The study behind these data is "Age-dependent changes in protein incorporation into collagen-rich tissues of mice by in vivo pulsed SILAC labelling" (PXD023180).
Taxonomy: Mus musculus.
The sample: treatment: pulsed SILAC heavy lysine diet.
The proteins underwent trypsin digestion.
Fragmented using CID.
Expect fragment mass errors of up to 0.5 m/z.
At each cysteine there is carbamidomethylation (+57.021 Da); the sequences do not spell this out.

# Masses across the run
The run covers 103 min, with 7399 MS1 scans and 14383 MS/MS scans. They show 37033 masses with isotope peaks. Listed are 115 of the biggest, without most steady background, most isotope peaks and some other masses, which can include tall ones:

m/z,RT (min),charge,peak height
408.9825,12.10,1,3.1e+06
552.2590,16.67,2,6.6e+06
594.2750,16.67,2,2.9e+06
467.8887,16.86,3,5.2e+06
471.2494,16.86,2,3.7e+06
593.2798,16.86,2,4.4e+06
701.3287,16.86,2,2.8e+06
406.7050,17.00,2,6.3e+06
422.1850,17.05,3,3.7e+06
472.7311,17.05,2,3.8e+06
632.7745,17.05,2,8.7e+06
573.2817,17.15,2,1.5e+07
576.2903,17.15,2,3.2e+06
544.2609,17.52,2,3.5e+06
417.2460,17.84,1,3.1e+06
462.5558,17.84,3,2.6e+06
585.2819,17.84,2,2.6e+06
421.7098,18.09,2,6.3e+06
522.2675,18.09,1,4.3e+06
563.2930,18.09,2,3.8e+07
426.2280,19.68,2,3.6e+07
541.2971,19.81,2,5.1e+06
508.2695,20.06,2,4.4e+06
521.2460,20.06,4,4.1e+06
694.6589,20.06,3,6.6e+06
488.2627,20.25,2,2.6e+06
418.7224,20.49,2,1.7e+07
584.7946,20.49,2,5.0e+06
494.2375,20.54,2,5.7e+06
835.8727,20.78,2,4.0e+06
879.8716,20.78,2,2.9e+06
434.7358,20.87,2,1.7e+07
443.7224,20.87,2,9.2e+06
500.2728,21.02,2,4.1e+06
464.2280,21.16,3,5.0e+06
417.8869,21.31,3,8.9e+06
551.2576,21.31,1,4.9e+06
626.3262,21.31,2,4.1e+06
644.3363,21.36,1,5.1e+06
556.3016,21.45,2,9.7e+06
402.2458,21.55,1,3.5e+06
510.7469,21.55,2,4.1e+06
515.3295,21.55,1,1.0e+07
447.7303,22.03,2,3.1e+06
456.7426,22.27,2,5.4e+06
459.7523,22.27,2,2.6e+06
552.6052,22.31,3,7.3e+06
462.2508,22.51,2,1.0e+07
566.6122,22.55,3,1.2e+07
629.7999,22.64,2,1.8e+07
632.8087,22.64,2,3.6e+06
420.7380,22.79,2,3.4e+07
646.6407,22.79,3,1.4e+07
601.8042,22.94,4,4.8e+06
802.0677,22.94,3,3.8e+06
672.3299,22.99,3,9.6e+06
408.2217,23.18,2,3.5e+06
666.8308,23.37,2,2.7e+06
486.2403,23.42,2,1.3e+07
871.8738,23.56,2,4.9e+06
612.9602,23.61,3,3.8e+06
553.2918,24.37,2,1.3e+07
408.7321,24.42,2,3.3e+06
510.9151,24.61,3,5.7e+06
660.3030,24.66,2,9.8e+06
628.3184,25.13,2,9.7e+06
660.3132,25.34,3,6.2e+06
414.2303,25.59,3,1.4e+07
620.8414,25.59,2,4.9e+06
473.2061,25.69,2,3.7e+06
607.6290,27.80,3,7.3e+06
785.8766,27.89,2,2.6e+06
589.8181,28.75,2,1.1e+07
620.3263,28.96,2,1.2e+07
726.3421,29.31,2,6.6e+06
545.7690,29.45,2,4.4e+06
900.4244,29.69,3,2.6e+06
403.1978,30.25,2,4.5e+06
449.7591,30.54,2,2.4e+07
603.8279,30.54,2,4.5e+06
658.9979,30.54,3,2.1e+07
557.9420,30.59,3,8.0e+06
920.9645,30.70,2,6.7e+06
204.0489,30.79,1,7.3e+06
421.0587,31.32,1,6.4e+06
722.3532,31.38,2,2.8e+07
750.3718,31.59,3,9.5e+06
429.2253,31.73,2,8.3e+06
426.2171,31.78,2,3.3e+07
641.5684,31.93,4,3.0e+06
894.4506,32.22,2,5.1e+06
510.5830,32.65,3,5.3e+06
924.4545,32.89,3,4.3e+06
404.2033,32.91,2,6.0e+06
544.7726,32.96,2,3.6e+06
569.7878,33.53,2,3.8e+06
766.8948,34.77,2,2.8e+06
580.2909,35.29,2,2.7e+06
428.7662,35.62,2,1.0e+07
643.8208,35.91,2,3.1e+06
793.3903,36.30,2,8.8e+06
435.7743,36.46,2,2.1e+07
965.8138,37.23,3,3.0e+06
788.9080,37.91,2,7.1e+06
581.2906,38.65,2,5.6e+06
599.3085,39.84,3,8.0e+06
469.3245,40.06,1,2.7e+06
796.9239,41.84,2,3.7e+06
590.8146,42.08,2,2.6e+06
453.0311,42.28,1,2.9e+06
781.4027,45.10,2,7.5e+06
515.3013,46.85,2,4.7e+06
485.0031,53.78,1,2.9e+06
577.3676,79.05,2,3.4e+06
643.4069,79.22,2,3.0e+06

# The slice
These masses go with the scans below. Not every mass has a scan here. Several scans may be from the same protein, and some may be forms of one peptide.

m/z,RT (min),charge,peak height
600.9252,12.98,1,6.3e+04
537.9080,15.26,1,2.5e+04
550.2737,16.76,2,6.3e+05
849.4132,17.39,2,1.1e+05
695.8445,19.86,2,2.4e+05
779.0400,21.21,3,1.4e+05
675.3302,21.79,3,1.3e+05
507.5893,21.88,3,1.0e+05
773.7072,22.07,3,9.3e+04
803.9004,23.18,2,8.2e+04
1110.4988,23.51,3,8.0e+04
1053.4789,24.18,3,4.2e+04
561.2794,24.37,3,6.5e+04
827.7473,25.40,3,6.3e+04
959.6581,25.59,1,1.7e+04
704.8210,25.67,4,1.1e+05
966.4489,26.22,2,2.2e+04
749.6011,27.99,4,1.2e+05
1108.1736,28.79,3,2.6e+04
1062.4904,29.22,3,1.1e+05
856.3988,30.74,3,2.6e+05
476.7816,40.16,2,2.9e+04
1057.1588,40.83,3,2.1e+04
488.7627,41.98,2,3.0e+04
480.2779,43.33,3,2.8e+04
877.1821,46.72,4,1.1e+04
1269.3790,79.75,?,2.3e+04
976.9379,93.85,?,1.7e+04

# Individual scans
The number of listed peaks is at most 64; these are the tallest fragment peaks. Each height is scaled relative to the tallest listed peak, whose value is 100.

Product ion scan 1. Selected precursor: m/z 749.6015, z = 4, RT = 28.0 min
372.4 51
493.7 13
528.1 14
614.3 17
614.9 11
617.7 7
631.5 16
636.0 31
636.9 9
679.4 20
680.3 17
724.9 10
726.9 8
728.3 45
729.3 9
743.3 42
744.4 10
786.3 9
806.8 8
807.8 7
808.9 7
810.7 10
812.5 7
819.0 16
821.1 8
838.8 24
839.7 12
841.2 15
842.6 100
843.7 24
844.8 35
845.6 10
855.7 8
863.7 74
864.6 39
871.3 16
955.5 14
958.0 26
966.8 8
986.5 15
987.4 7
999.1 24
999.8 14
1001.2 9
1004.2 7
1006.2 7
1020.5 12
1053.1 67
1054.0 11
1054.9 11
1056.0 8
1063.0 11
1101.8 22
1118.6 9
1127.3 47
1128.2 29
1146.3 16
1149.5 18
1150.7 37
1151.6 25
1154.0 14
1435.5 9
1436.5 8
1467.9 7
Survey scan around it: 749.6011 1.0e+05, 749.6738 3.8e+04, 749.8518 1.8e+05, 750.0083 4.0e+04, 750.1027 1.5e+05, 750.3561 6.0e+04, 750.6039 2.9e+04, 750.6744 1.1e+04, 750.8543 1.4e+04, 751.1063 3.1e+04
Identified fragments:
| m/z | ion |
|---|---|
| 743.3 | y7 |
| 372.4 | y7(2+) |
| 871.3 | y9 |
| 636.0 | y13(2+) |
| 842.6 | y17(2+) |
| 1020.5 | y21(2+) |
| 806.8 | b17(2+) |
| 863.7 | b18(2+) |
| 1006.2 | b21(2+) |
| 1063.0 | b22(2+) |
| 728.3 | b23(3+) |
| 1127.3 | b12 or b24(2+) |
| 744.4 | y7 13C |
Putative IDs: {"NGEKGETGAP(ox)GLKGENGLP(ox)GDNGAP(ox)GPM(ox)GPR": "very low", "NGEKGETGAP(ox)GLKGENGLP(ox)GDNGAP(ox)GP(ox)MGPR": "very low", "NGEKGETGAP(ox)GLKGENGLP(ox)GDNGAP(ox)GPMGP(ox)R": "very low"}
The peaks do not settle the modification site.
Source protein: Collagen alpha-1(III) chain (Col3a1, P08121), if the peptide is right

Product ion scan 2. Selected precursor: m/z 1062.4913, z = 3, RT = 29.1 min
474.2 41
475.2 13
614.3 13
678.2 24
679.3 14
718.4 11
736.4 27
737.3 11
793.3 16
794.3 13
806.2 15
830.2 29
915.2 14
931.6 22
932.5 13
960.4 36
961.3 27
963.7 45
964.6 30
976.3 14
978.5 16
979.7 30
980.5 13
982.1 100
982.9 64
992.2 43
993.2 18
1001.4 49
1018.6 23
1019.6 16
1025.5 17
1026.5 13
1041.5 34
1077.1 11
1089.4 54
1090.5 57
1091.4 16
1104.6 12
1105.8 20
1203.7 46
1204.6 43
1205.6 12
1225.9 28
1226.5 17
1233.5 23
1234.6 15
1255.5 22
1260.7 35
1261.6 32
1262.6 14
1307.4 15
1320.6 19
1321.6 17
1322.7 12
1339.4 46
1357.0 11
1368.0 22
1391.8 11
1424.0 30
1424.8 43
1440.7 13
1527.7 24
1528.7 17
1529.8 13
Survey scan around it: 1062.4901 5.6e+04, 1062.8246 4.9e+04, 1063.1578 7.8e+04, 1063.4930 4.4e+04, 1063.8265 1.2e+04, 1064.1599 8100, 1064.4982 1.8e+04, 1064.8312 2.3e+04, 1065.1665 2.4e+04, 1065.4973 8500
Identified fragments:
| m/z | ion |
|---|---|
| 474.2 | y4 |
| 678.2 | y6 |
| 806.2 | y7 |
| 976.3 | y9 |
| 1089.4 | y10 |
| 1233.5 | y12 |
| 1320.6 | y13 |
| 1391.8 | y14 |
| 830.2 | y17(2+) |
| 915.2 | y19(2+) |
| 963.7 | y20(2+) |
| 992.2 | y21(2+) |
| 1225.9 | y27(2+) |
| 1424.0 | y31(2+) |
| 982.1 | y32(3+) |
| 736.4 | b9 |
| 793.3 | b10 |
| 978.5 | b12 |
| 1203.7 | b15 |
| 1260.7 | b16 |
| 1527.7 | b19 |
| 1105.8 | b27(2+) |
| 1357.0 | b32(2+) |
| 718.4 | b9-18 |
| 1104.6 | y24(2+) or a14 |
| 475.2 | y4 13C |
| 679.3 | y6 13C |
| 737.3 | b9 13C |
| 1204.6 | b15 13C |
| 1234.6 | y12 13C |
| 1261.6 | b16 13C |
| 1321.6 | y13 13C |
| 1528.7 | b19 13C |
Putative IDs: {"GGAGPP(ox)GPEGGKGPAGPP(ox)GPP(ox)GASGSP(ox)GLQGM(ox)P(ox)GER": "very low"}
Source protein: Collagen alpha-1(III) chain (Col3a1, P08121), if the peptide is right

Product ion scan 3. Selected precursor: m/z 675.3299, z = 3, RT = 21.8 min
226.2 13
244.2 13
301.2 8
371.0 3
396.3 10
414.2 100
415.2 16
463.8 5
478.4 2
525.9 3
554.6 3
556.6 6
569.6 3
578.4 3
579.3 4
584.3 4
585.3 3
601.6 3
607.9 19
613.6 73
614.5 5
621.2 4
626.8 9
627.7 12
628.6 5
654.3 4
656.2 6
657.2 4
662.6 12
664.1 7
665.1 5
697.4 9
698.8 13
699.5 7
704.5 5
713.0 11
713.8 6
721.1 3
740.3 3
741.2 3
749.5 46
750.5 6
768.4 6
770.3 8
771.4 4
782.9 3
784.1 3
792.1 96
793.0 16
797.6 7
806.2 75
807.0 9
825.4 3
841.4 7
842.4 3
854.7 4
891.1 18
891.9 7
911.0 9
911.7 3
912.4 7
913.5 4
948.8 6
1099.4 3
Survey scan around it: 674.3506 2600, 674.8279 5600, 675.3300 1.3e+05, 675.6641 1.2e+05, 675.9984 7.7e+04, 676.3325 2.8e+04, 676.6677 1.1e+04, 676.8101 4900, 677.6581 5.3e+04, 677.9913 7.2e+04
Identified fragments:
| m/z | ion |
|---|---|
| 244.2 | y2 |
| 301.2 | y3 |
| 414.2 | y4 |
| 697.4 | y7 |
| 841.4 | y9 |
| 912.4 | y10 |
| 627.7 | y13(2+) |
| 613.6 | y19(3+) |
| 770.3 | b8 |
| 463.8 | b9(2+) |
| 749.5 | b16(2+) |
| 806.2 | b17(2+) |
| 891.1 | b19(2+) |
| 626.8 | b20(3+) |
| 226.2 | y2-18 |
| 396.3 | y4-18 |
| 415.2 | y4 13C |
| 771.4 | b8 13C |
| 842.4 | y9 13C |
| 913.5 | y10 13C |
Putative IDs: {"GEP(ox)GARGERGEAGSP(ox)GIP(ox)GPK": "very low"}
Source protein: Collagen alpha-1(III) chain (Col3a1, P08121), if the peptide is right

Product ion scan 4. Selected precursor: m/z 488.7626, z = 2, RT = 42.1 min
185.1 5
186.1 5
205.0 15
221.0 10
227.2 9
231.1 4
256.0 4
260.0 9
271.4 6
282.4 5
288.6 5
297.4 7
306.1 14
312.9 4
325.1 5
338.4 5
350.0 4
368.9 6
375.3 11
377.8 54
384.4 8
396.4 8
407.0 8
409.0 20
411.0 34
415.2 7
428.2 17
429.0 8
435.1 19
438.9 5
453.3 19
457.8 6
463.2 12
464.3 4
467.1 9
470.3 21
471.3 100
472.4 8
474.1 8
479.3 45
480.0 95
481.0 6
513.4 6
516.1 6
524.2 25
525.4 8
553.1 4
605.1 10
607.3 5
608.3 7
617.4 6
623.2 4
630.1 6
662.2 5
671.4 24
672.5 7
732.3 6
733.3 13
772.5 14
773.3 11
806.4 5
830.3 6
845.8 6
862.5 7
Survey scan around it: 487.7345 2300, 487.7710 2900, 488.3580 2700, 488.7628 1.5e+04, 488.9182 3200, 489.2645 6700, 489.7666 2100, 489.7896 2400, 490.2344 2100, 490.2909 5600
Identified fragments:
| m/z | ion |
|---|---|
| 467.1 | y5 |
| 524.2 | y6 |
| 671.4 | y7 |
| 772.5 | y8 |
| 205.0 | b2 |
| 306.1 | b3 |
| 453.3 | b4 |
| 377.8 | y8-18(2+) |
| 435.1 | b4-18 |
| 662.2 | b7-18 |
| 806.4 | b9-18 |
| 480.0 | precursor-18(2+) |
| 525.4 | y6 13C |
| 672.5 | y7 13C |
Putative IDs: {"FGTFGGLGSK(+6)": "high"}
Source protein: AHNAK nucleoprotein (Ahnak, E9Q616)

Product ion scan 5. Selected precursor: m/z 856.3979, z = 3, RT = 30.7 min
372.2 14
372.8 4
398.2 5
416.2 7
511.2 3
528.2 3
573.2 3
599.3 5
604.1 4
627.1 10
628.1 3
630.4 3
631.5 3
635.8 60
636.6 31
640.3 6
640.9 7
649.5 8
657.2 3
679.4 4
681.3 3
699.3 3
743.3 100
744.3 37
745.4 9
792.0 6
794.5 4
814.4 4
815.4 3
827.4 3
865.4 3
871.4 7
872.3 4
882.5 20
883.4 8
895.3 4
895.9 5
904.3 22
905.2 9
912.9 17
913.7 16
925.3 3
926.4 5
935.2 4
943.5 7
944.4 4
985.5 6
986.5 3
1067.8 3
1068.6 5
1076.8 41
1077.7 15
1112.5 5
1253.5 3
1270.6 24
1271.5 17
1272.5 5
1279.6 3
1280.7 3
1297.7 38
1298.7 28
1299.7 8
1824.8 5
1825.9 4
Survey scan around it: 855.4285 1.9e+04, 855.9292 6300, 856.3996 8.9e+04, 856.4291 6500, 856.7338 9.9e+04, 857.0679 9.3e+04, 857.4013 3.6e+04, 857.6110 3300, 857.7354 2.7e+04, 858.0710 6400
Identified fragments:
| m/z | ion |
|---|---|
| 573.2 | y5 |
| 630.4 | y6 |
| 743.3 | y7 |
| 372.2 | y7(2+) |
| 814.4 | y8 |
| 871.4 | y9 |
| 985.5 | y10 |
| 1270.6 | y13 |
| 635.8 | y13(2+) |
| 935.2 | y19(2+) |
| 1076.8 | y22(2+) |
| 416.2 | b5 |
| 699.3 | b8 |
| 827.4 | b9 |
| 1297.7 | b14 |
| 649.5 | b14(2+) |
| 792.0 | b17(2+) |
| 1824.8 | b20 |
| 912.9 | b20(2+) |
| 1253.5 | y13-17 |
| 398.2 | b5-18 |
| 511.2 | b6-18 |
| 681.3 | b8-18 |
| 1279.6 | b14-18 |
| 1280.7 | b14-17 |
| 627.1 | y13-18(2+) or y13-17(2+) |
| 904.3 | b20-18(2+) or b20-17(2+) |
| 744.3 | y7 13C |
| 872.3 | y9 13C |
| 986.5 | y10 13C |
| 1271.5 | y13 13C |
| 1298.7 | b14 13C |
| 1825.9 | b20 13C |
Putative IDs: {"GETGAP(ox)GLKGENGLP(ox)GDNGAP(ox)GPM(ox)GPR": "very low", "GETGAP(ox)GLKGENGLP(ox)GDNGAP(ox)GP(ox)MGPR": "very low", "GETGAP(ox)GLKGENGLP(ox)GDNGAP(ox)GPMGP(ox)R": "very low"}
The peaks do not settle the modification site.
Source protein: Collagen alpha-1(III) chain (Col3a1, P08121), if the peptide is right

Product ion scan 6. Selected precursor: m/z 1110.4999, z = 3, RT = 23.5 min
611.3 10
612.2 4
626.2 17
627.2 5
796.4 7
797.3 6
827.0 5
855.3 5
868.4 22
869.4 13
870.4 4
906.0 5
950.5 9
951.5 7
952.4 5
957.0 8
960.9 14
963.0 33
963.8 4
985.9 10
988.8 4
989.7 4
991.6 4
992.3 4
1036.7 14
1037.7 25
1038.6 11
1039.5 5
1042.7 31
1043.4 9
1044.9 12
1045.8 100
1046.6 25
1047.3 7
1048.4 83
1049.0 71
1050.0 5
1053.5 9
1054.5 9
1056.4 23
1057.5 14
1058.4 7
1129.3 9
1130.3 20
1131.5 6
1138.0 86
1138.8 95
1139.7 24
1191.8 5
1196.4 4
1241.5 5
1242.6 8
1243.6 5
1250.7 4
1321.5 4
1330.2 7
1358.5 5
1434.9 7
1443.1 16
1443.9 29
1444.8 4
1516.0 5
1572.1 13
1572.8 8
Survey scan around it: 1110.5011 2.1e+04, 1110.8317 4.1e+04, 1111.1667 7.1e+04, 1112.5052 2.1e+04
Identified fragments:
| m/z | ion |
|---|---|
| 796.4 | y8 |
| 950.5 | y10 |
| 1250.7 | y13 |
| 988.8 | y21(2+) |
| 1044.9 | y22(2+) |
| 1138.0 | y24(2+) |
| 1443.1 | y31(2+) |
| 1056.4 | b12 |
| 1241.5 | b14 |
| 1057.5 | b12 13C |
Putative IDs: {"GMP(ox)GSP(ox)GGPGNDGKP(ox)GPP(ox)GSQGESGRPGP(ox)P(ox)GPSGPR": "very low"}
Source protein: Collagen alpha-1(III) chain (Col3a1, P08121), if the peptide is right

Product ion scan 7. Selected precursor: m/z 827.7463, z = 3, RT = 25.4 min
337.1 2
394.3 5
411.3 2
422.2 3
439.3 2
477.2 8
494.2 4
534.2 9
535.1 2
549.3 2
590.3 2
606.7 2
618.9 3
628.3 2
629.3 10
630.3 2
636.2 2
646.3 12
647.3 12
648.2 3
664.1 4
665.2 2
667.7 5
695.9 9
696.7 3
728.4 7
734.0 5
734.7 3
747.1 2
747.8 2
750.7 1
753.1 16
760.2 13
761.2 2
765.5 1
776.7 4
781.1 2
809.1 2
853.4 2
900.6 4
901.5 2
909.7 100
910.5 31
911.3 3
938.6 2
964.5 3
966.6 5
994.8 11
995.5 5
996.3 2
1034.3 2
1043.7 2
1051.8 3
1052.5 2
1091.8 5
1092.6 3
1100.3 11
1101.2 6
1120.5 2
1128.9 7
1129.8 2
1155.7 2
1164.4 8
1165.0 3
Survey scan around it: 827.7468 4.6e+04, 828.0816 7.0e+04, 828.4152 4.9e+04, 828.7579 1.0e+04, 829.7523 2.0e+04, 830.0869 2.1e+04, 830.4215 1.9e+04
Identified fragments: none
Putative IDs: unknown

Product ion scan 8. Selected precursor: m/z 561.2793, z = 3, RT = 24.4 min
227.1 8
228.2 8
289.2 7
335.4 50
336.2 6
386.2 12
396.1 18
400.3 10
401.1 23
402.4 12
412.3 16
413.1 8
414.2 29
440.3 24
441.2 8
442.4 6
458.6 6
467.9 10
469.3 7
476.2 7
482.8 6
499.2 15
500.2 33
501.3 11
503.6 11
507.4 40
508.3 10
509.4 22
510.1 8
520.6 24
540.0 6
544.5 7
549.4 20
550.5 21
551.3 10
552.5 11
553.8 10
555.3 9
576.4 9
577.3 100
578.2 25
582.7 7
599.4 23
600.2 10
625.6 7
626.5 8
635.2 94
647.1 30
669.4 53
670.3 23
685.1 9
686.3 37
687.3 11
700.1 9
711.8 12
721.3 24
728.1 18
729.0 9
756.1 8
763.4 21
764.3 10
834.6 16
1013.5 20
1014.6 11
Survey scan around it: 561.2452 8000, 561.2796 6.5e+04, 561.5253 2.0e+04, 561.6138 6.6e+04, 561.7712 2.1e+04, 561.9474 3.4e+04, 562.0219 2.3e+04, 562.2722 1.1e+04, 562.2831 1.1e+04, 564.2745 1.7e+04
Identified fragments:
| m/z | ion |
|---|---|
| 669.4 | y7 |
| 335.4 | y7(2+) |
| 635.2 | y13(2+) |
| 728.1 | y15(2+) |
| 763.4 | y16(2+) |
| 1013.5 | b11 |
| 507.4 | b11(2+) |
| 440.3 | y4-18 |
| 396.1 | b5-18 |
| 414.2 | b5 or y9(2+) |
| 441.2 | y4-18 13C |
| 670.3 | y7 13C |
| 1014.6 | b11 13C |
Putative IDs: {"GVAGEP(ox)GRDGTPGGP(ox)GIR": "low", "GVAGEP(ox)GRDGTP(ox)GGPGIR": "very low"}
The peaks do not settle the modification site.
Source protein: Collagen alpha-1(III) chain (Col3a1, P08121), if the peptide is right

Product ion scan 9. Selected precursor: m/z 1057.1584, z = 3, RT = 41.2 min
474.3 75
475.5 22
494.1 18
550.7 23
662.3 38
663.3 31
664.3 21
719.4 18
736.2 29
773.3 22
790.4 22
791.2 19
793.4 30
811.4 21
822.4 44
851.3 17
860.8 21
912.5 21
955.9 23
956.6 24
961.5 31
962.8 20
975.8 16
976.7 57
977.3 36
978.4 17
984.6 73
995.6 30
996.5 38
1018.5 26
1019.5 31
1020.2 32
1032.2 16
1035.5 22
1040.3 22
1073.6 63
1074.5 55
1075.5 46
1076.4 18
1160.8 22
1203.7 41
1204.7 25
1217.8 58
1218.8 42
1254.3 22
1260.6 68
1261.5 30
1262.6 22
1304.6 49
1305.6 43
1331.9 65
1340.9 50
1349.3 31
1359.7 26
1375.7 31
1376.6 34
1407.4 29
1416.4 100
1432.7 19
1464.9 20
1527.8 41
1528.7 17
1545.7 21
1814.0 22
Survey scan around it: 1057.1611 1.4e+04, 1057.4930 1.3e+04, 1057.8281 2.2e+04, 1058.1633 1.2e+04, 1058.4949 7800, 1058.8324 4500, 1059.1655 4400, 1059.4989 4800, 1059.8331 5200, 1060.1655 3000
Identified fragments:
| m/z | ion |
|---|---|
| 474.3 | y4 |
| 662.3 | y6 |
| 790.4 | y7 |
| 1073.6 | y10 |
| 1304.6 | y13 |
| 1375.7 | y14 |
| 1432.7 | y15 |
| 1545.7 | y16 |
| 1160.8 | y25(2+) |
| 1217.8 | y27(2+) |
| 995.6 | y33(3+) |
| 793.4 | b10 |
| 1035.5 | b13 |
| 1203.7 | b15 |
| 1260.6 | b16 |
| 1527.8 | b19 |
| 977.3 | b24(2+) |
| 719.4 | b9-17 |
| 961.5 | b12-17 |
| 1018.5 | b13-17 |
| 996.5 | b25-18(2+) |
| 736.2 | b18(2+) or b9 |
| 773.3 | y7-17 or y16(2+) |
| 1019.5 | y22(2+) or y34(3+) |
| 1204.7 | b15 13C |
| 1261.5 | b16 13C |
| 1305.6 | y13 13C |
Putative IDs: {"GGAGPPGP(ox)EGGKGPAGPP(ox)GPP(ox)GASGSP(ox)GLQGMP(ox)GER": "low", "GGAGPP(ox)GPEGGKGPAGP(ox)PGPP(ox)GASGSP(ox)GLQGMP(ox)GER": "very low"}
The peaks do not settle the modification site.
Source protein: Collagen alpha-1(III) chain (Col3a1, P08121), if the peptide is right

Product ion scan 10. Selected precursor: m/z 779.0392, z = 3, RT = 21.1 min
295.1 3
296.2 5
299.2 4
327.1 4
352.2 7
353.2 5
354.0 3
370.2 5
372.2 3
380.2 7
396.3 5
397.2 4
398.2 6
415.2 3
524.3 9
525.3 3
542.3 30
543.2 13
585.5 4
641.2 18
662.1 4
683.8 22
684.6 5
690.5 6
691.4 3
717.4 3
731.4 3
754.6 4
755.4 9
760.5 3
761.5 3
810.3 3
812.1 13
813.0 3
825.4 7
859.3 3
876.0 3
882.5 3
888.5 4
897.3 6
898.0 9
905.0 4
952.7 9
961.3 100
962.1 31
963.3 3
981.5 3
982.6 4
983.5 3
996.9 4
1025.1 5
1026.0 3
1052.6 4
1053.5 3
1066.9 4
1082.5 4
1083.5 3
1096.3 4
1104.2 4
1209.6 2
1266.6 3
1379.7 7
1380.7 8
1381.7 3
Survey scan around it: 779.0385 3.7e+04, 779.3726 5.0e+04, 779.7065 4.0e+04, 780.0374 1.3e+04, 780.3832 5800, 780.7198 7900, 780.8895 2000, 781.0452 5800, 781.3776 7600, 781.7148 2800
Identified fragments:
| m/z | ion |
|---|---|
| 372.2 | y4 |
| 542.3 | y6 |
| 825.4 | y9 |
| 882.5 | y10 |
| 1052.6 | y12 |
| 662.1 | y15(2+) |
| 812.1 | y18(2+) |
| 876.0 | y19(2+) |
| 961.3 | y21(2+) |
| 641.2 | y21(3+) |
| 1025.1 | y23(2+) |
| 683.8 | y23(3+) |
| 1082.5 | y24(2+) |
| 415.2 | b5 |
| 982.6 | b22(2+) |
| 524.3 | y6-18 |
| 327.1 | b4-17 |
| 398.2 | b5-17 |
| 543.2 | y6 13C |
| 1053.5 | y12 13C |
Putative IDs: {"GNDGAP(ox)GKNGERGGP(ox)GGP(ox)GLP(ox)GPAGK": "medium"}
Source protein: Collagen alpha-1(III) chain (Col3a1, P08121), if the peptide is right

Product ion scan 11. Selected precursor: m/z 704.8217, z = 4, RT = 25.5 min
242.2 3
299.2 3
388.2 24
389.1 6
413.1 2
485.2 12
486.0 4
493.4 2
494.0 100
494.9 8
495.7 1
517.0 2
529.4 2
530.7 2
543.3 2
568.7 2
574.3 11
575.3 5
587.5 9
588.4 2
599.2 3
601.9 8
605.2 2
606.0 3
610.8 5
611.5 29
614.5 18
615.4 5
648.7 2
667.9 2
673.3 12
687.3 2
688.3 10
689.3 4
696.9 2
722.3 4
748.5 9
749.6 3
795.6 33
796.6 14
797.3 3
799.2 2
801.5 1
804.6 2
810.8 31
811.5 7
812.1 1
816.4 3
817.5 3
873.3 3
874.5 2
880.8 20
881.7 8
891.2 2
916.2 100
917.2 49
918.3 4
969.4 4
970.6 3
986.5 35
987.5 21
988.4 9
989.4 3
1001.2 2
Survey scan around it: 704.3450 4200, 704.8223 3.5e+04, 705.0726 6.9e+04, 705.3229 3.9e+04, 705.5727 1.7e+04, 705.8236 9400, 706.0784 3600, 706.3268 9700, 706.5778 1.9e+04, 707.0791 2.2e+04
Identified fragments:
| m/z | ion |
|---|---|
| 388.2 | y4 |
| 574.3 | y6 |
| 688.3 | y7 |
| 816.4 | y8 |
| 873.3 | y9 |
| 986.5 | y10 |
| 494.0 | y10(2+) |
| 614.5 | y13(2+) |
| 795.6 | b17(2+) |
| 880.8 | b19(2+) |
| 587.5 | b19(3+) |
| 916.2 | b20(2+) |
| 748.5 | b24(3+) |
| 810.8 | b26(3+) |
| 969.4 | y10-17 |
| 389.1 | y4 13C |
| 575.3 | y6 13C |
| 689.3 | y7 13C |
| 874.5 | y9 13C |
| 987.5 | y10 13C |
Putative IDs: {"GGP(ox)GERGEHGPP(ox)GPAGFP(ox)GAP(ox)GQNGEP(ox)GAK": "very low"}
Source protein: Collagen alpha-1(III) chain (Col3a1, P08121), if the peptide is right

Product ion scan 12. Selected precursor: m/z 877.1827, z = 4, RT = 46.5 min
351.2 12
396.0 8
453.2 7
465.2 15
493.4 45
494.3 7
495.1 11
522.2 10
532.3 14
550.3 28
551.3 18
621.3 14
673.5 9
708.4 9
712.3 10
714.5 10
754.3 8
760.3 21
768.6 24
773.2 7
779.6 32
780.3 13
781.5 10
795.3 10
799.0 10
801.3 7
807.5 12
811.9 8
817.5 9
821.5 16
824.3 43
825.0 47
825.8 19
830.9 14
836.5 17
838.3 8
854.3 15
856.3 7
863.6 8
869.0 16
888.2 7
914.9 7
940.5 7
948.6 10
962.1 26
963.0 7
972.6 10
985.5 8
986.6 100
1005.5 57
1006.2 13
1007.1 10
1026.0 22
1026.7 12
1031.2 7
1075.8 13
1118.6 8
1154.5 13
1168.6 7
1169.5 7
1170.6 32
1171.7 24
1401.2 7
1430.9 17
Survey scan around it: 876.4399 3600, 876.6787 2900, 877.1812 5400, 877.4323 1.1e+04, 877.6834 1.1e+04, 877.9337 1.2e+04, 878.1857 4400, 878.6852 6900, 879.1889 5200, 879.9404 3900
Identified fragments:
| m/z | ion |
|---|---|
| 768.6 | y16(2+) |
| 869.0 | y19(2+) |
| 962.1 | y21(2+) |
| 1026.0 | y22(2+) |
| 1168.6 | y25(2+) |
| 779.6 | y25(3+) |
| 1005.5 | y33(3+) |
| 493.4 | b6 |
| 550.3 | b7 |
| 760.3 | b9 |
| 817.5 | b10 |
| 985.5 | b12 |
| 1170.6 | b14 |
| 532.3 | b7-18 |
| 1118.6 | b26-18(2+) |
| 811.9 | b19-18(2+) or y17(2+) |
| 494.3 | b6 13C |
| 1171.7 | b14 13C |
Putative IDs: {"GPAGPIGPP(ox)GPAGQP(ox)GDKGEGGSP(ox)GLP(ox)GIAGPRGGP(ox)GER": "very low"}
Source protein: Collagen alpha-1(III) chain (Col3a1, P08121), if the peptide is right

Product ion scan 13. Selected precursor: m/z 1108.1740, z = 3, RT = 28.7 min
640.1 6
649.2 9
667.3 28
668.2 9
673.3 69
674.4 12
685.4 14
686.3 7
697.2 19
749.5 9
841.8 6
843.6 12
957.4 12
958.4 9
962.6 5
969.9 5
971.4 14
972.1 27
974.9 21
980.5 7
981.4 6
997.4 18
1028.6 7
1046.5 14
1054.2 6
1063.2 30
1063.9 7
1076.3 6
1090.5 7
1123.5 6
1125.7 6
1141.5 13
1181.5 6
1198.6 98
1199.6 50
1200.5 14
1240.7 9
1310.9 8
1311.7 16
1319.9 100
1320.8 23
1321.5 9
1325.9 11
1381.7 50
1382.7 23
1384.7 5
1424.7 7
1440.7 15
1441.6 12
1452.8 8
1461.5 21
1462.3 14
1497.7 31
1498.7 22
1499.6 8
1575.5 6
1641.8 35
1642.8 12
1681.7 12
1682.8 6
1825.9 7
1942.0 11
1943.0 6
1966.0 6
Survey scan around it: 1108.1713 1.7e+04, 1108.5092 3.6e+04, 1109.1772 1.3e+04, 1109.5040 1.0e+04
Identified fragments:
| m/z | ion |
|---|---|
| 673.3 | y7 |
| 843.6 | y9 |
| 957.4 | y10 |
| 1028.6 | y11 |
| 1198.6 | y13 |
| 1384.7 | y15 |
| 1497.7 | y16 |
| 749.5 | y16(2+) |
| 1641.8 | y18 |
| 1942.0 | y21 |
| 971.4 | y21(2+) |
| 1319.9 | y28(2+) |
| 1461.5 | y31(2+) |
| 1046.5 | y34(3+) |
| 685.4 | b8 |
| 1381.7 | b15 |
| 1681.7 | b18 |
| 1825.9 | b20 |
| 969.9 | b21(2+) |
| 1063.2 | b23(2+) |
| 1240.7 | b27(2+) |
| 1325.9 | b29(2+) |
| 962.6 | y21-18(2+) |
| 667.3 | b8-18 |
| 1054.2 | b23-18(2+) |
| 668.2 | b8-18 13C |
| 674.4 | y7 13C |
| 686.3 | b8 13C |
| 958.4 | y10 13C |
| 1199.6 | y13 13C |
| 1382.7 | b15 13C |
| 1498.7 | y16 13C |
| 1642.8 | y18 13C |
| 1682.8 | b18 13C |
| 1943.0 | y21 13C |
Putative IDs: {"GEAGSP(ox)GIP(ox)GPKGEDGKDGSP(ox)GEP(ox)GANGLP(ox)GAAGER": "very low"}
Source protein: Collagen alpha-1(III) chain (Col3a1, P08121), if the peptide is right

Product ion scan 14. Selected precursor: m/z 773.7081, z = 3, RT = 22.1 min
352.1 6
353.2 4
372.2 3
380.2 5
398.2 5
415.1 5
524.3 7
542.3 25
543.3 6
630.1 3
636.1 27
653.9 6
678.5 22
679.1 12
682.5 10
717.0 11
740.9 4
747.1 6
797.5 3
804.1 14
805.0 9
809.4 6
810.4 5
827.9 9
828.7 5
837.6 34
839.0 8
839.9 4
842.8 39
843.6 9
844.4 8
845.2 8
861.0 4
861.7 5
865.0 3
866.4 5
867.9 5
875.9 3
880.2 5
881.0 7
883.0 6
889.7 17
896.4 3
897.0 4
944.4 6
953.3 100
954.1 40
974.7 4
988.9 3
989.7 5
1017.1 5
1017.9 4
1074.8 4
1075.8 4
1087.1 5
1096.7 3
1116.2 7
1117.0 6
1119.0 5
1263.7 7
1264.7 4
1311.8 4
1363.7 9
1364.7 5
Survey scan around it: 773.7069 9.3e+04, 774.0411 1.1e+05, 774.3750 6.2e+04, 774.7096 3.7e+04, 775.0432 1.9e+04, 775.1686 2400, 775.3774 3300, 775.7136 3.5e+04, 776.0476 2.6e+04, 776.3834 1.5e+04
Identified fragments:
| m/z | ion |
|---|---|
| 372.2 | y4 |
| 542.3 | y6 |
| 804.1 | y18(2+) |
| 867.9 | y19(2+) |
| 953.3 | y21(2+) |
| 636.1 | y21(3+) |
| 1017.1 | y23(2+) |
| 678.5 | y23(3+) |
| 1074.8 | y24(2+) |
| 717.0 | y24(3+) |
| 415.1 | b5 |
| 889.7 | b20(2+) |
| 682.5 | b23(3+) |
| 1087.1 | b25(2+) |
| 524.3 | y6-18 |
| 398.2 | b5-17 |
| 543.3 | y6 13C |
Putative IDs: {"GNDGAP(ox)GKNGERGGP(ox)GGPGLP(ox)GPAGK": "medium"}
Source protein: Collagen alpha-1(III) chain (Col3a1, P08121), if the peptide is right

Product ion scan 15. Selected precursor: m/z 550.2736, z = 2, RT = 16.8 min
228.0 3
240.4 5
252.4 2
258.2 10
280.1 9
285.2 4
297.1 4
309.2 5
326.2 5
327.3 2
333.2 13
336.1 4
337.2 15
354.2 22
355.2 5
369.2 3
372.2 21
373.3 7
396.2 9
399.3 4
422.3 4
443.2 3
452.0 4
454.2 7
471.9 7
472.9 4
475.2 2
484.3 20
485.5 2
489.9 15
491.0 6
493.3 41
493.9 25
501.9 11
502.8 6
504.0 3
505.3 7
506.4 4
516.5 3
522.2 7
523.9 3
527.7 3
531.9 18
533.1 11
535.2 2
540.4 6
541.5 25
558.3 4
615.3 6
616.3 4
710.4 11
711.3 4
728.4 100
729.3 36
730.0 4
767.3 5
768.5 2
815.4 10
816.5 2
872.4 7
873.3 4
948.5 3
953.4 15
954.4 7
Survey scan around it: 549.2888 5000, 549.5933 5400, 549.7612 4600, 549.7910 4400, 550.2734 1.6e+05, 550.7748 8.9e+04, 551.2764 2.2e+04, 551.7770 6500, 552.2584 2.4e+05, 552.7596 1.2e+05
Identified fragments:
| m/z | ion |
|---|---|
| 333.2 | y3 |
| 558.3 | y5 |
| 615.3 | y6 |
| 728.4 | y7 |
| 815.4 | y8 |
| 872.4 | y9 |
| 493.3 | y10(2+) |
| 228.0 | b3 |
| 285.2 | b4 |
| 372.2 | b5 |
| 767.3 | b9 |
| 953.4 | b11 |
| 258.2 | y2-18 |
| 443.2 | y4-18 |
| 710.4 | y7-18 |
| 484.3 | y10-18(2+) |
| 354.2 | b5-18 |
| 541.5 | precursor-18(2+) |
| 355.2 | b5-18 13C |
| 373.3 | b5 13C |
| 729.3 | y7 13C |
| 816.5 | y8 13C |
| 873.3 | y9 13C |
| 954.4 | b11 13C |
Putative IDs: {"GGP(ox)GSP(ox)GPKGEK": "fairly high"}
Source protein: Collagen alpha-1(III) chain (Col3a1, P08121)

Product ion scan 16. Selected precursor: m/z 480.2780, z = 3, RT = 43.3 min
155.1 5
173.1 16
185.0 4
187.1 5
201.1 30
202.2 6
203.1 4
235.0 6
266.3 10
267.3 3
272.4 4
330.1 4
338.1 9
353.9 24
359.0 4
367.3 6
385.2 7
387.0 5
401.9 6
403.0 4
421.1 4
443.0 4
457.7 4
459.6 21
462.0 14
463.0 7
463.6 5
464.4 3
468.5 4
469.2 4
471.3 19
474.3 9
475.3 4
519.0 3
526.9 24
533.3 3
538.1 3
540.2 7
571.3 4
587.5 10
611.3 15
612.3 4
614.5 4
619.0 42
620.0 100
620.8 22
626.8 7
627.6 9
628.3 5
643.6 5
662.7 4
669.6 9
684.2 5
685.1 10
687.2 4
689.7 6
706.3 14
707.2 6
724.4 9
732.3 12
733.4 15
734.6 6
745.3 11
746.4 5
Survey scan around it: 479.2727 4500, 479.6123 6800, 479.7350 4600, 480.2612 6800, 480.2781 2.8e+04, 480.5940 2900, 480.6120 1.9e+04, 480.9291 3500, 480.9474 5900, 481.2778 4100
Identified fragments:
| m/z | ion |
|---|---|
| 266.3 | y2 |
| 706.3 | y6 |
| 353.9 | y6(2+) |
| 526.9 | y9(2+) |
| 620.0 | y11(2+) |
| 201.1 | b2 |
| 733.4 | b7 |
| 587.5 | b11(2+) |
| 173.1 | a2 |
| 474.3 | precursor-18(3+) |
| 707.2 | y6 13C |
Putative IDs: {"AEGEIK(+6)VPDVELK(+6)": "high"}
Source protein: AHNAK nucleoprotein (Ahnak, E9Q616)

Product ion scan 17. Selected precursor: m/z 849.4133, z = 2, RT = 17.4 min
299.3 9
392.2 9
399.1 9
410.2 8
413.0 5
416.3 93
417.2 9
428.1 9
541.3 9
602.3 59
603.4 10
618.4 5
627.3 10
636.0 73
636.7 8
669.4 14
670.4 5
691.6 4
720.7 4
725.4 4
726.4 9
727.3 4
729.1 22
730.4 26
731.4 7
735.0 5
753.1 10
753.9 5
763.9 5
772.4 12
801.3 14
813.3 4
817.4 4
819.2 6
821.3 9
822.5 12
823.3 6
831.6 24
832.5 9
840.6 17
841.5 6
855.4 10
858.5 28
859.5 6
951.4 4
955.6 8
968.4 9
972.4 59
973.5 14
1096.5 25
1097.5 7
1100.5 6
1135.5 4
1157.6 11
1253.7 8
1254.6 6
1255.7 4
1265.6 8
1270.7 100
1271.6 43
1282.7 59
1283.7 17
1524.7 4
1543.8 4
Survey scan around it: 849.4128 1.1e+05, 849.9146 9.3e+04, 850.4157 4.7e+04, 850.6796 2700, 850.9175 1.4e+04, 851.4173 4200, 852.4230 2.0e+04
Identified fragments:
| m/z | ion |
|---|---|
| 416.3 | y4 |
| 602.3 | y6 |
| 730.4 | y7 |
| 801.3 | y8 |
| 858.5 | y9 |
| 972.4 | y10 |
| 1100.5 | y11 |
| 1157.6 | y12 |
| 1270.7 | y13 |
| 636.0 | y13(2+) |
| 729.1 | y15(2+) |
| 1543.8 | y16 |
| 772.4 | y16(2+) |
| 299.3 | b4 |
| 428.1 | b5 |
| 541.3 | b6 |
| 726.4 | b8 |
| 968.4 | b11 |
| 1096.5 | b12 |
| 1282.7 | b14 |
| 955.6 | y10-17 |
| 1253.7 | y13-17 |
| 410.2 | b5-18 |
| 822.5 | b9-18 |
| 951.4 | b11-17 |
| 1135.5 | b13-18 |
| 1265.6 | b14-17 |
| 840.6 | precursor-18(2+) |
| 417.2 | y4 13C |
| 603.4 | y6 13C |
| 727.3 | b8 13C |
| 731.4 | y7 13C |
| 859.5 | y9 13C |
| 973.5 | y10 13C |
| 1097.5 | b12 13C |
| 1271.6 | y13 13C |
| 1283.7 | b14 13C |
Putative IDs: {"GPSGEP(ox)GKNGAKGEP(ox)GAR": "medium"}
Source protein: Collagen alpha-1(III) chain (Col3a1, P08121), if the peptide is right

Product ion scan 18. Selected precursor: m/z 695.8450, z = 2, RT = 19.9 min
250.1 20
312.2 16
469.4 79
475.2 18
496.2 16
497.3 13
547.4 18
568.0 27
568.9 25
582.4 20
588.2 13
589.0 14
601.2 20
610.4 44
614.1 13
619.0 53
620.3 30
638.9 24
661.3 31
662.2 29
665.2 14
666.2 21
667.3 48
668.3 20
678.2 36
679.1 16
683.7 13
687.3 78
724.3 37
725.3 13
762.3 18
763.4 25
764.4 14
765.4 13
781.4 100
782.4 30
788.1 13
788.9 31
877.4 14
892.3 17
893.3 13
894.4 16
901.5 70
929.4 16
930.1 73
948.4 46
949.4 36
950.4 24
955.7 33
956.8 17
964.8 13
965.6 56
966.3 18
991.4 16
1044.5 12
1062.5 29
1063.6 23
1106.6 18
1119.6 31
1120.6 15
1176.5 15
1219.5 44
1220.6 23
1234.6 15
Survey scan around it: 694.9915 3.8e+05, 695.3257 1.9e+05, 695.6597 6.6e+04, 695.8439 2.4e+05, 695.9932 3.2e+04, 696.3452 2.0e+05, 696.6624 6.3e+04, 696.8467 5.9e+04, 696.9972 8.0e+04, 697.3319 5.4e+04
Identified fragments:
| m/z | ion |
|---|---|
| 724.3 | y8 |
| 781.4 | y9 |
| 469.4 | y10(2+) |
| 619.0 | y13(2+) |
| 610.4 | b6 |
| 894.4 | b10 |
| 991.4 | b11 |
| 1062.5 | b12 |
| 1119.6 | b13 |
| 250.1 | b3-18 |
| 877.4 | b10-17 |
| 1044.5 | b12-18 |
| 667.3 | y7 or b7 |
| 725.3 | y8 13C |
| 782.4 | y9 13C |
| 1063.6 | b12 13C |
| 1120.6 | b13 13C |
Putative IDs: {"GPP(ox)GERGGP(ox)GPAGPR": "medium"}
Source protein: Collagen alpha-1(III) chain (Col3a1, P08121), if the peptide is right

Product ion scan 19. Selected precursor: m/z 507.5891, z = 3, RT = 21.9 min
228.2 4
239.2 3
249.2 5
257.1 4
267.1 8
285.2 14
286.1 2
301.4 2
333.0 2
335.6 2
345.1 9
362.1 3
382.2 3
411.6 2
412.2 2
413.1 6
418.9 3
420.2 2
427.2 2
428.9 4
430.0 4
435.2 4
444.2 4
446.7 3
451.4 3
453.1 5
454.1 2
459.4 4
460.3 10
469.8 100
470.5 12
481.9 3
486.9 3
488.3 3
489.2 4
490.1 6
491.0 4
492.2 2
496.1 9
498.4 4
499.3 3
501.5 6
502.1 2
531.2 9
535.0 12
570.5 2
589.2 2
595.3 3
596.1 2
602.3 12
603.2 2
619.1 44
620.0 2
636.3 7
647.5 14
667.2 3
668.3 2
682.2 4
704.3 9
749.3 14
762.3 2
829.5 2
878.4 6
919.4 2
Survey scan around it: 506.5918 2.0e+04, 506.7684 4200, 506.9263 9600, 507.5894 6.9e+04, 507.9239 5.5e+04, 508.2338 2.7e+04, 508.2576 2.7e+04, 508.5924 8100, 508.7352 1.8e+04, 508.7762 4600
Identified fragments:
| m/z | ion |
|---|---|
| 345.1 | y3 |
| 531.2 | y5 |
| 602.3 | y6 |
| 535.0 | y11(2+) |
| 619.1 | y13(2+) |
| 647.5 | y14(2+) |
| 704.3 | y15(2+) |
| 469.8 | y15(3+) |
| 228.2 | b3 |
| 285.2 | b4 |
| 453.1 | b6 |
| 919.4 | b11 |
| 460.3 | b11(2+) |
| 496.1 | b12(2+) |
| 267.1 | b4-18 |
| 435.2 | b6-18 |
| 454.1 | b6 13C |
| 603.2 | y6 13C |
Putative IDs: {"GGP(ox)GPAGPRGVAGEP(ox)GR": "medium"}
Source protein: Collagen alpha-1(III) chain (Col3a1, P08121), if the peptide is right

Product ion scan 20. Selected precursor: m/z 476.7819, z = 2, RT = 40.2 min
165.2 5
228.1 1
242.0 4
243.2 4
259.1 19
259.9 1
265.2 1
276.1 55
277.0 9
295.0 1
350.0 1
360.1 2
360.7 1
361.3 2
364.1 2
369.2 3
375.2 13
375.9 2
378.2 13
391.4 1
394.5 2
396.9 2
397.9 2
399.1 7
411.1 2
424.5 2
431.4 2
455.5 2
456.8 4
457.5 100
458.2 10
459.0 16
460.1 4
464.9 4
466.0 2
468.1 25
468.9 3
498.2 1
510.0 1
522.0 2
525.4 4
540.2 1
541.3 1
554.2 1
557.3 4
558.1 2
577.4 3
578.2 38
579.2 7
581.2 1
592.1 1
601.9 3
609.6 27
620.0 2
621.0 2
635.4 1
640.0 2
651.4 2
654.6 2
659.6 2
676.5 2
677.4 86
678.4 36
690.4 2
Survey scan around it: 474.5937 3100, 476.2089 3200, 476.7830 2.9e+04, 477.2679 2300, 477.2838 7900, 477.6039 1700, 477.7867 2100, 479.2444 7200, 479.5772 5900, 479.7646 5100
Identified fragments:
| m/z | ion |
|---|---|
| 378.2 | y4 |
| 578.2 | y6 |
| 677.4 | y7 |
| 276.1 | b2 |
| 375.2 | b3 |
| 259.1 | b2-17 |
| 458.2 | b4-18 |
| 557.3 | b5-18 |
| 558.1 | b5-18 13C |
| 579.2 | y6 13C |
| 678.4 | y7 13C |
Putative IDs: {"FQVTVPGAK(+6)": "low"}
Source protein: AHNAK nucleoprotein (Ahnak, E9Q616), if the peptide is right

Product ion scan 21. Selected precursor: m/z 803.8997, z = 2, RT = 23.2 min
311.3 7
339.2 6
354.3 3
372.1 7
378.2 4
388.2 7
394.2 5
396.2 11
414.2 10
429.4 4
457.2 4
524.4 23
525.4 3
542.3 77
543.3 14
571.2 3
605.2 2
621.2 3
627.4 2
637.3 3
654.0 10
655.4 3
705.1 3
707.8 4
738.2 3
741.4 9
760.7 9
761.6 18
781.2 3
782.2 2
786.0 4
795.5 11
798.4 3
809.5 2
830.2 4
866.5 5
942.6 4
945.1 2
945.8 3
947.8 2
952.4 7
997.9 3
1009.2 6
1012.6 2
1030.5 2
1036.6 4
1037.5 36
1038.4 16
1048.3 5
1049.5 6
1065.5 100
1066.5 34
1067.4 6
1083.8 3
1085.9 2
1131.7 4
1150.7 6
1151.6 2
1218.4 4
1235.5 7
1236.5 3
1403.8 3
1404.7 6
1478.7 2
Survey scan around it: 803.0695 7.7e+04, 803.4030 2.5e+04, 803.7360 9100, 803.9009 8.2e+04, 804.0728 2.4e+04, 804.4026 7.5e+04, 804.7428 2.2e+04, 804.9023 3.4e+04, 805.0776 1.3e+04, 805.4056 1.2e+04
Identified fragments:
| m/z | ion |
|---|---|
| 372.1 | y4 |
| 542.3 | y6 |
| 655.4 | y7 |
| 809.5 | y9 |
| 866.5 | y10 |
| 1036.6 | y12 |
| 1150.7 | y14 |
| 654.0 | y15(2+) |
| 457.2 | b4 |
| 571.2 | b6 |
| 741.4 | b8 |
| 798.4 | b9 |
| 952.4 | b11 |
| 1065.5 | b12 |
| 1235.5 | b14 |
| 1403.8 | b16 |
| 354.3 | y4-18 |
| 637.3 | y7-18 |
| 1037.5 | a12 |
| 524.4 | y6-18 or b12-18(2+) |
| 543.3 | y6 13C |
| 1066.5 | b12 13C |
| 1151.6 | y14 13C |
| 1236.5 | b14 13C |
Putative IDs: {"NGERGGP(ox)GGPGLP(ox)GPAGK": "medium"}
Source protein: Collagen alpha-1(III) chain (Col3a1, P08121), if the peptide is right

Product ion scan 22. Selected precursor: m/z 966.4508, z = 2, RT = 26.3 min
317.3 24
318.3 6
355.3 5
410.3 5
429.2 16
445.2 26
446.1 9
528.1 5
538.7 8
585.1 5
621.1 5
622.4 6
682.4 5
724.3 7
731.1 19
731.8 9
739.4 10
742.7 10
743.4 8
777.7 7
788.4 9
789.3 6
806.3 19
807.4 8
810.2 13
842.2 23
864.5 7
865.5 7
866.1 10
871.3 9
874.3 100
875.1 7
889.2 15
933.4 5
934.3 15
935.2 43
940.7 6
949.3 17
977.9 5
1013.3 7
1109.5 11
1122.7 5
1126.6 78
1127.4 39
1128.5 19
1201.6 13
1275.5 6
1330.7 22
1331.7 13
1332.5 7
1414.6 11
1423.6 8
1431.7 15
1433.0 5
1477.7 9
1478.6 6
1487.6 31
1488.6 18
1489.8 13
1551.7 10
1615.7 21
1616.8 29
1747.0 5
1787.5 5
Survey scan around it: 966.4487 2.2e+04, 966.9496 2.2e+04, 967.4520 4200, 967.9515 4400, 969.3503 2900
Identified fragments:
| m/z | ion |
|---|---|
| 317.3 | y3 |
| 445.2 | y5 |
| 1126.6 | y12 |
| 1330.7 | y14 |
| 1477.7 | y15 |
| 739.4 | y15(2+) |
| 1747.0 | y18 |
| 874.3 | y18(2+) |
| 806.3 | b8 |
| 1201.6 | b12 |
| 1487.6 | b15 |
| 1615.7 | b17 |
| 1109.5 | y12-17 |
| 1616.8 | y17-17 |
| 585.1 | b6-17 |
| 788.4 | b8-18 |
| 446.1 | y5 13C |
| 807.4 | b8 13C |
| 1127.4 | y12 13C |
| 1331.7 | y14 13C |
| 1478.6 | y15 13C |
| 1488.6 | b15 13C |
Putative IDs: {"GQP(ox)GVM(ox)GFP(ox)GPKGNDGAP(ox)GK": "medium"}
Source protein: Collagen alpha-1(III) chain (Col3a1, P08121), if the peptide is right

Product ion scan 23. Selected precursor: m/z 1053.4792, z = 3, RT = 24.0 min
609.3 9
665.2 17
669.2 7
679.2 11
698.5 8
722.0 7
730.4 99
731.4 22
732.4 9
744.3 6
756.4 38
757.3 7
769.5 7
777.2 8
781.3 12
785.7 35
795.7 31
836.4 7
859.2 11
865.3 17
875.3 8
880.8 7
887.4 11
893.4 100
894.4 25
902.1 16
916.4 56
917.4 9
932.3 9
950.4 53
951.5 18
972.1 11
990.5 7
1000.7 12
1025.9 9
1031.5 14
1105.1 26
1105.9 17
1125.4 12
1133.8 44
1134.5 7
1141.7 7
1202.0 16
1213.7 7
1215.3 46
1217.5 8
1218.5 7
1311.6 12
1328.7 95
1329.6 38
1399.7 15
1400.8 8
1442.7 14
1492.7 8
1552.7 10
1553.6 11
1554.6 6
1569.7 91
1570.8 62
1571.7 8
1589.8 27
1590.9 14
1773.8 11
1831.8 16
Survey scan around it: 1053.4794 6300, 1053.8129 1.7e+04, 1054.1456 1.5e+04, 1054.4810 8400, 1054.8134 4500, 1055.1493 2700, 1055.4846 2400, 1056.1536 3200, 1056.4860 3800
Identified fragments:
| m/z | ion |
|---|---|
| 730.4 | y7 |
| 916.4 | y9 |
| 1328.7 | y13 |
| 1399.7 | y14 |
| 1569.7 | y16 |
| 785.7 | y16(2+) |
| 859.2 | y17(2+) |
| 1773.8 | y18 |
| 887.4 | y18(2+) |
| 1105.1 | y23(2+) |
| 1133.8 | y24(2+) |
| 1202.0 | y25(2+) |
| 756.4 | b8 |
| 893.4 | b9 |
| 950.4 | b10 |
| 1217.5 | b13 |
| 1442.7 | b16 |
| 722.0 | b16(2+) |
| 1589.8 | b17 |
| 795.7 | b17(2+) |
| 880.8 | b19(2+) |
| 1215.3 | b26(2+) |
| 1492.7 | b32(2+) |
| 1311.6 | y13-17 |
| 1552.7 | y16-17 |
| 875.3 | b9-18 |
| 932.3 | b10-18 |
| 609.3 | b7-18 or b13(2+) |
| 731.4 | y7 13C |
| 757.3 | b8 13C |
| 894.4 | b9 13C |
| 917.4 | y9 13C |
| 951.5 | b10 13C |
| 1218.5 | b13 13C |
| 1329.6 | y13 13C |
| 1400.8 | y14 13C |
| 1553.6 | y16-17 13C |
| 1570.8 | y16 13C |
| 1590.9 | b17 13C |
Putative IDs: {"GGP(ox)GERGEHGPP(ox)GPAGFP(ox)GAP(ox)GQNGEP(ox)GAKGER": "very low"}
Source protein: Collagen alpha-1(III) chain (Col3a1, P08121), if the peptide is right

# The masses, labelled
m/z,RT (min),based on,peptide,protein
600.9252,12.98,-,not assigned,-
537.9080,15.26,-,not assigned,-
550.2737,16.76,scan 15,GGP(ox)GSP(ox)GPKGEK,Col3a1
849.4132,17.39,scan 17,GPSGEP(ox)GKNGAKGEP(ox)GAR (uncertain),"Col3a1, if the peptide is right"
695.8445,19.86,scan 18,GPP(ox)GERGGP(ox)GPAGPR (uncertain),"Col3a1, if the peptide is right"
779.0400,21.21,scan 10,GNDGAP(ox)GKNGERGGP(ox)GGP(ox)GLP(ox)GPAGK (uncertain),"Col3a1, if the peptide is right"
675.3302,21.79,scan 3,GEP(ox)GARGERGEAGSP(ox)GIP(ox)GPK (only a guess),"Col3a1, if the peptide is right"
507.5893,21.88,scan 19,GGP(ox)GPAGPRGVAGEP(ox)GR (uncertain),"Col3a1, if the peptide is right"
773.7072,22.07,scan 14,GNDGAP(ox)GKNGERGGP(ox)GGPGLP(ox)GPAGK (uncertain),"Col3a1, if the peptide is right"
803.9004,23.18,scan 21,NGERGGP(ox)GGPGLP(ox)GPAGK (uncertain),"Col3a1, if the peptide is right"
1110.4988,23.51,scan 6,GMP(ox)GSP(ox)GGPGNDGKP(ox)GPP(ox)GSQGESGRPGP(ox)P(ox)GPSGPR (only a guess),"Col3a1, if the peptide is right"
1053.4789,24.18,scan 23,GGP(ox)GERGEHGPP(ox)GPAGFP(ox)GAP(ox)GQNGEP(ox)GAKGER (only a guess),"Col3a1, if the peptide is right"
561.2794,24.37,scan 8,GVAGEP(ox)GRDGTPGGP(ox)GIR (uncertain),"Col3a1, if the peptide is right"
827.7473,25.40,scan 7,not assigned,-
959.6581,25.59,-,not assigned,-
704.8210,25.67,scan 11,GGP(ox)GERGEHGPP(ox)GPAGFP(ox)GAP(ox)GQNGEP(ox)GAK (only a guess),"Col3a1, if the peptide is right"
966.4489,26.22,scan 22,GQP(ox)GVM(ox)GFP(ox)GPKGNDGAP(ox)GK (uncertain),"Col3a1, if the peptide is right"
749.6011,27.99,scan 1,NGEKGETGAP(ox)GLKGENGLP(ox)GDNGAP(ox)GPM(ox)GPR (only a guess),"Col3a1, if the peptide is right"
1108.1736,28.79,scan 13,GEAGSP(ox)GIP(ox)GPKGEDGKDGSP(ox)GEP(ox)GANGLP(ox)GAAGER (only a guess),"Col3a1, if the peptide is right"
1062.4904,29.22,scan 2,GGAGPP(ox)GPEGGKGPAGPP(ox)GPP(ox)GASGSP(ox)GLQGM(ox)P(ox)GER (only a guess),"Col3a1, if the peptide is right"
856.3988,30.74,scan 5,GETGAP(ox)GLKGENGLP(ox)GDNGAP(ox)GPM(ox)GPR (only a guess),"Col3a1, if the peptide is right"
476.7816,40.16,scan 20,FQVTVPGAK(+6) (only a guess),"Ahnak, if the peptide is right"
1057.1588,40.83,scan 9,GGAGPPGP(ox)EGGKGPAGPP(ox)GPP(ox)GASGSP(ox)GLQGMP(ox)GER (only a guess),"Col3a1, if the peptide is right"
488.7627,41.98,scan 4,FGTFGGLGSK(+6),Ahnak
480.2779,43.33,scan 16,AEGEIK(+6)VPDVELK(+6),Ahnak
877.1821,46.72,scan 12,GPAGPIGPP(ox)GPAGQP(ox)GDKGEGGSP(ox)GLP(ox)GIAGPRGGP(ox)GER (only a guess),"Col3a1, if the peptide is right"
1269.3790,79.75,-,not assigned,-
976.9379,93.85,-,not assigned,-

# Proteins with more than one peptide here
- Scans 4 and 16: 2 peptides of AHNAK nucleoprotein (Ahnak, E9Q616). These scans cover residues 842-854 and 5588-5597 of its 5656 residues. Scan 20 may belong here too.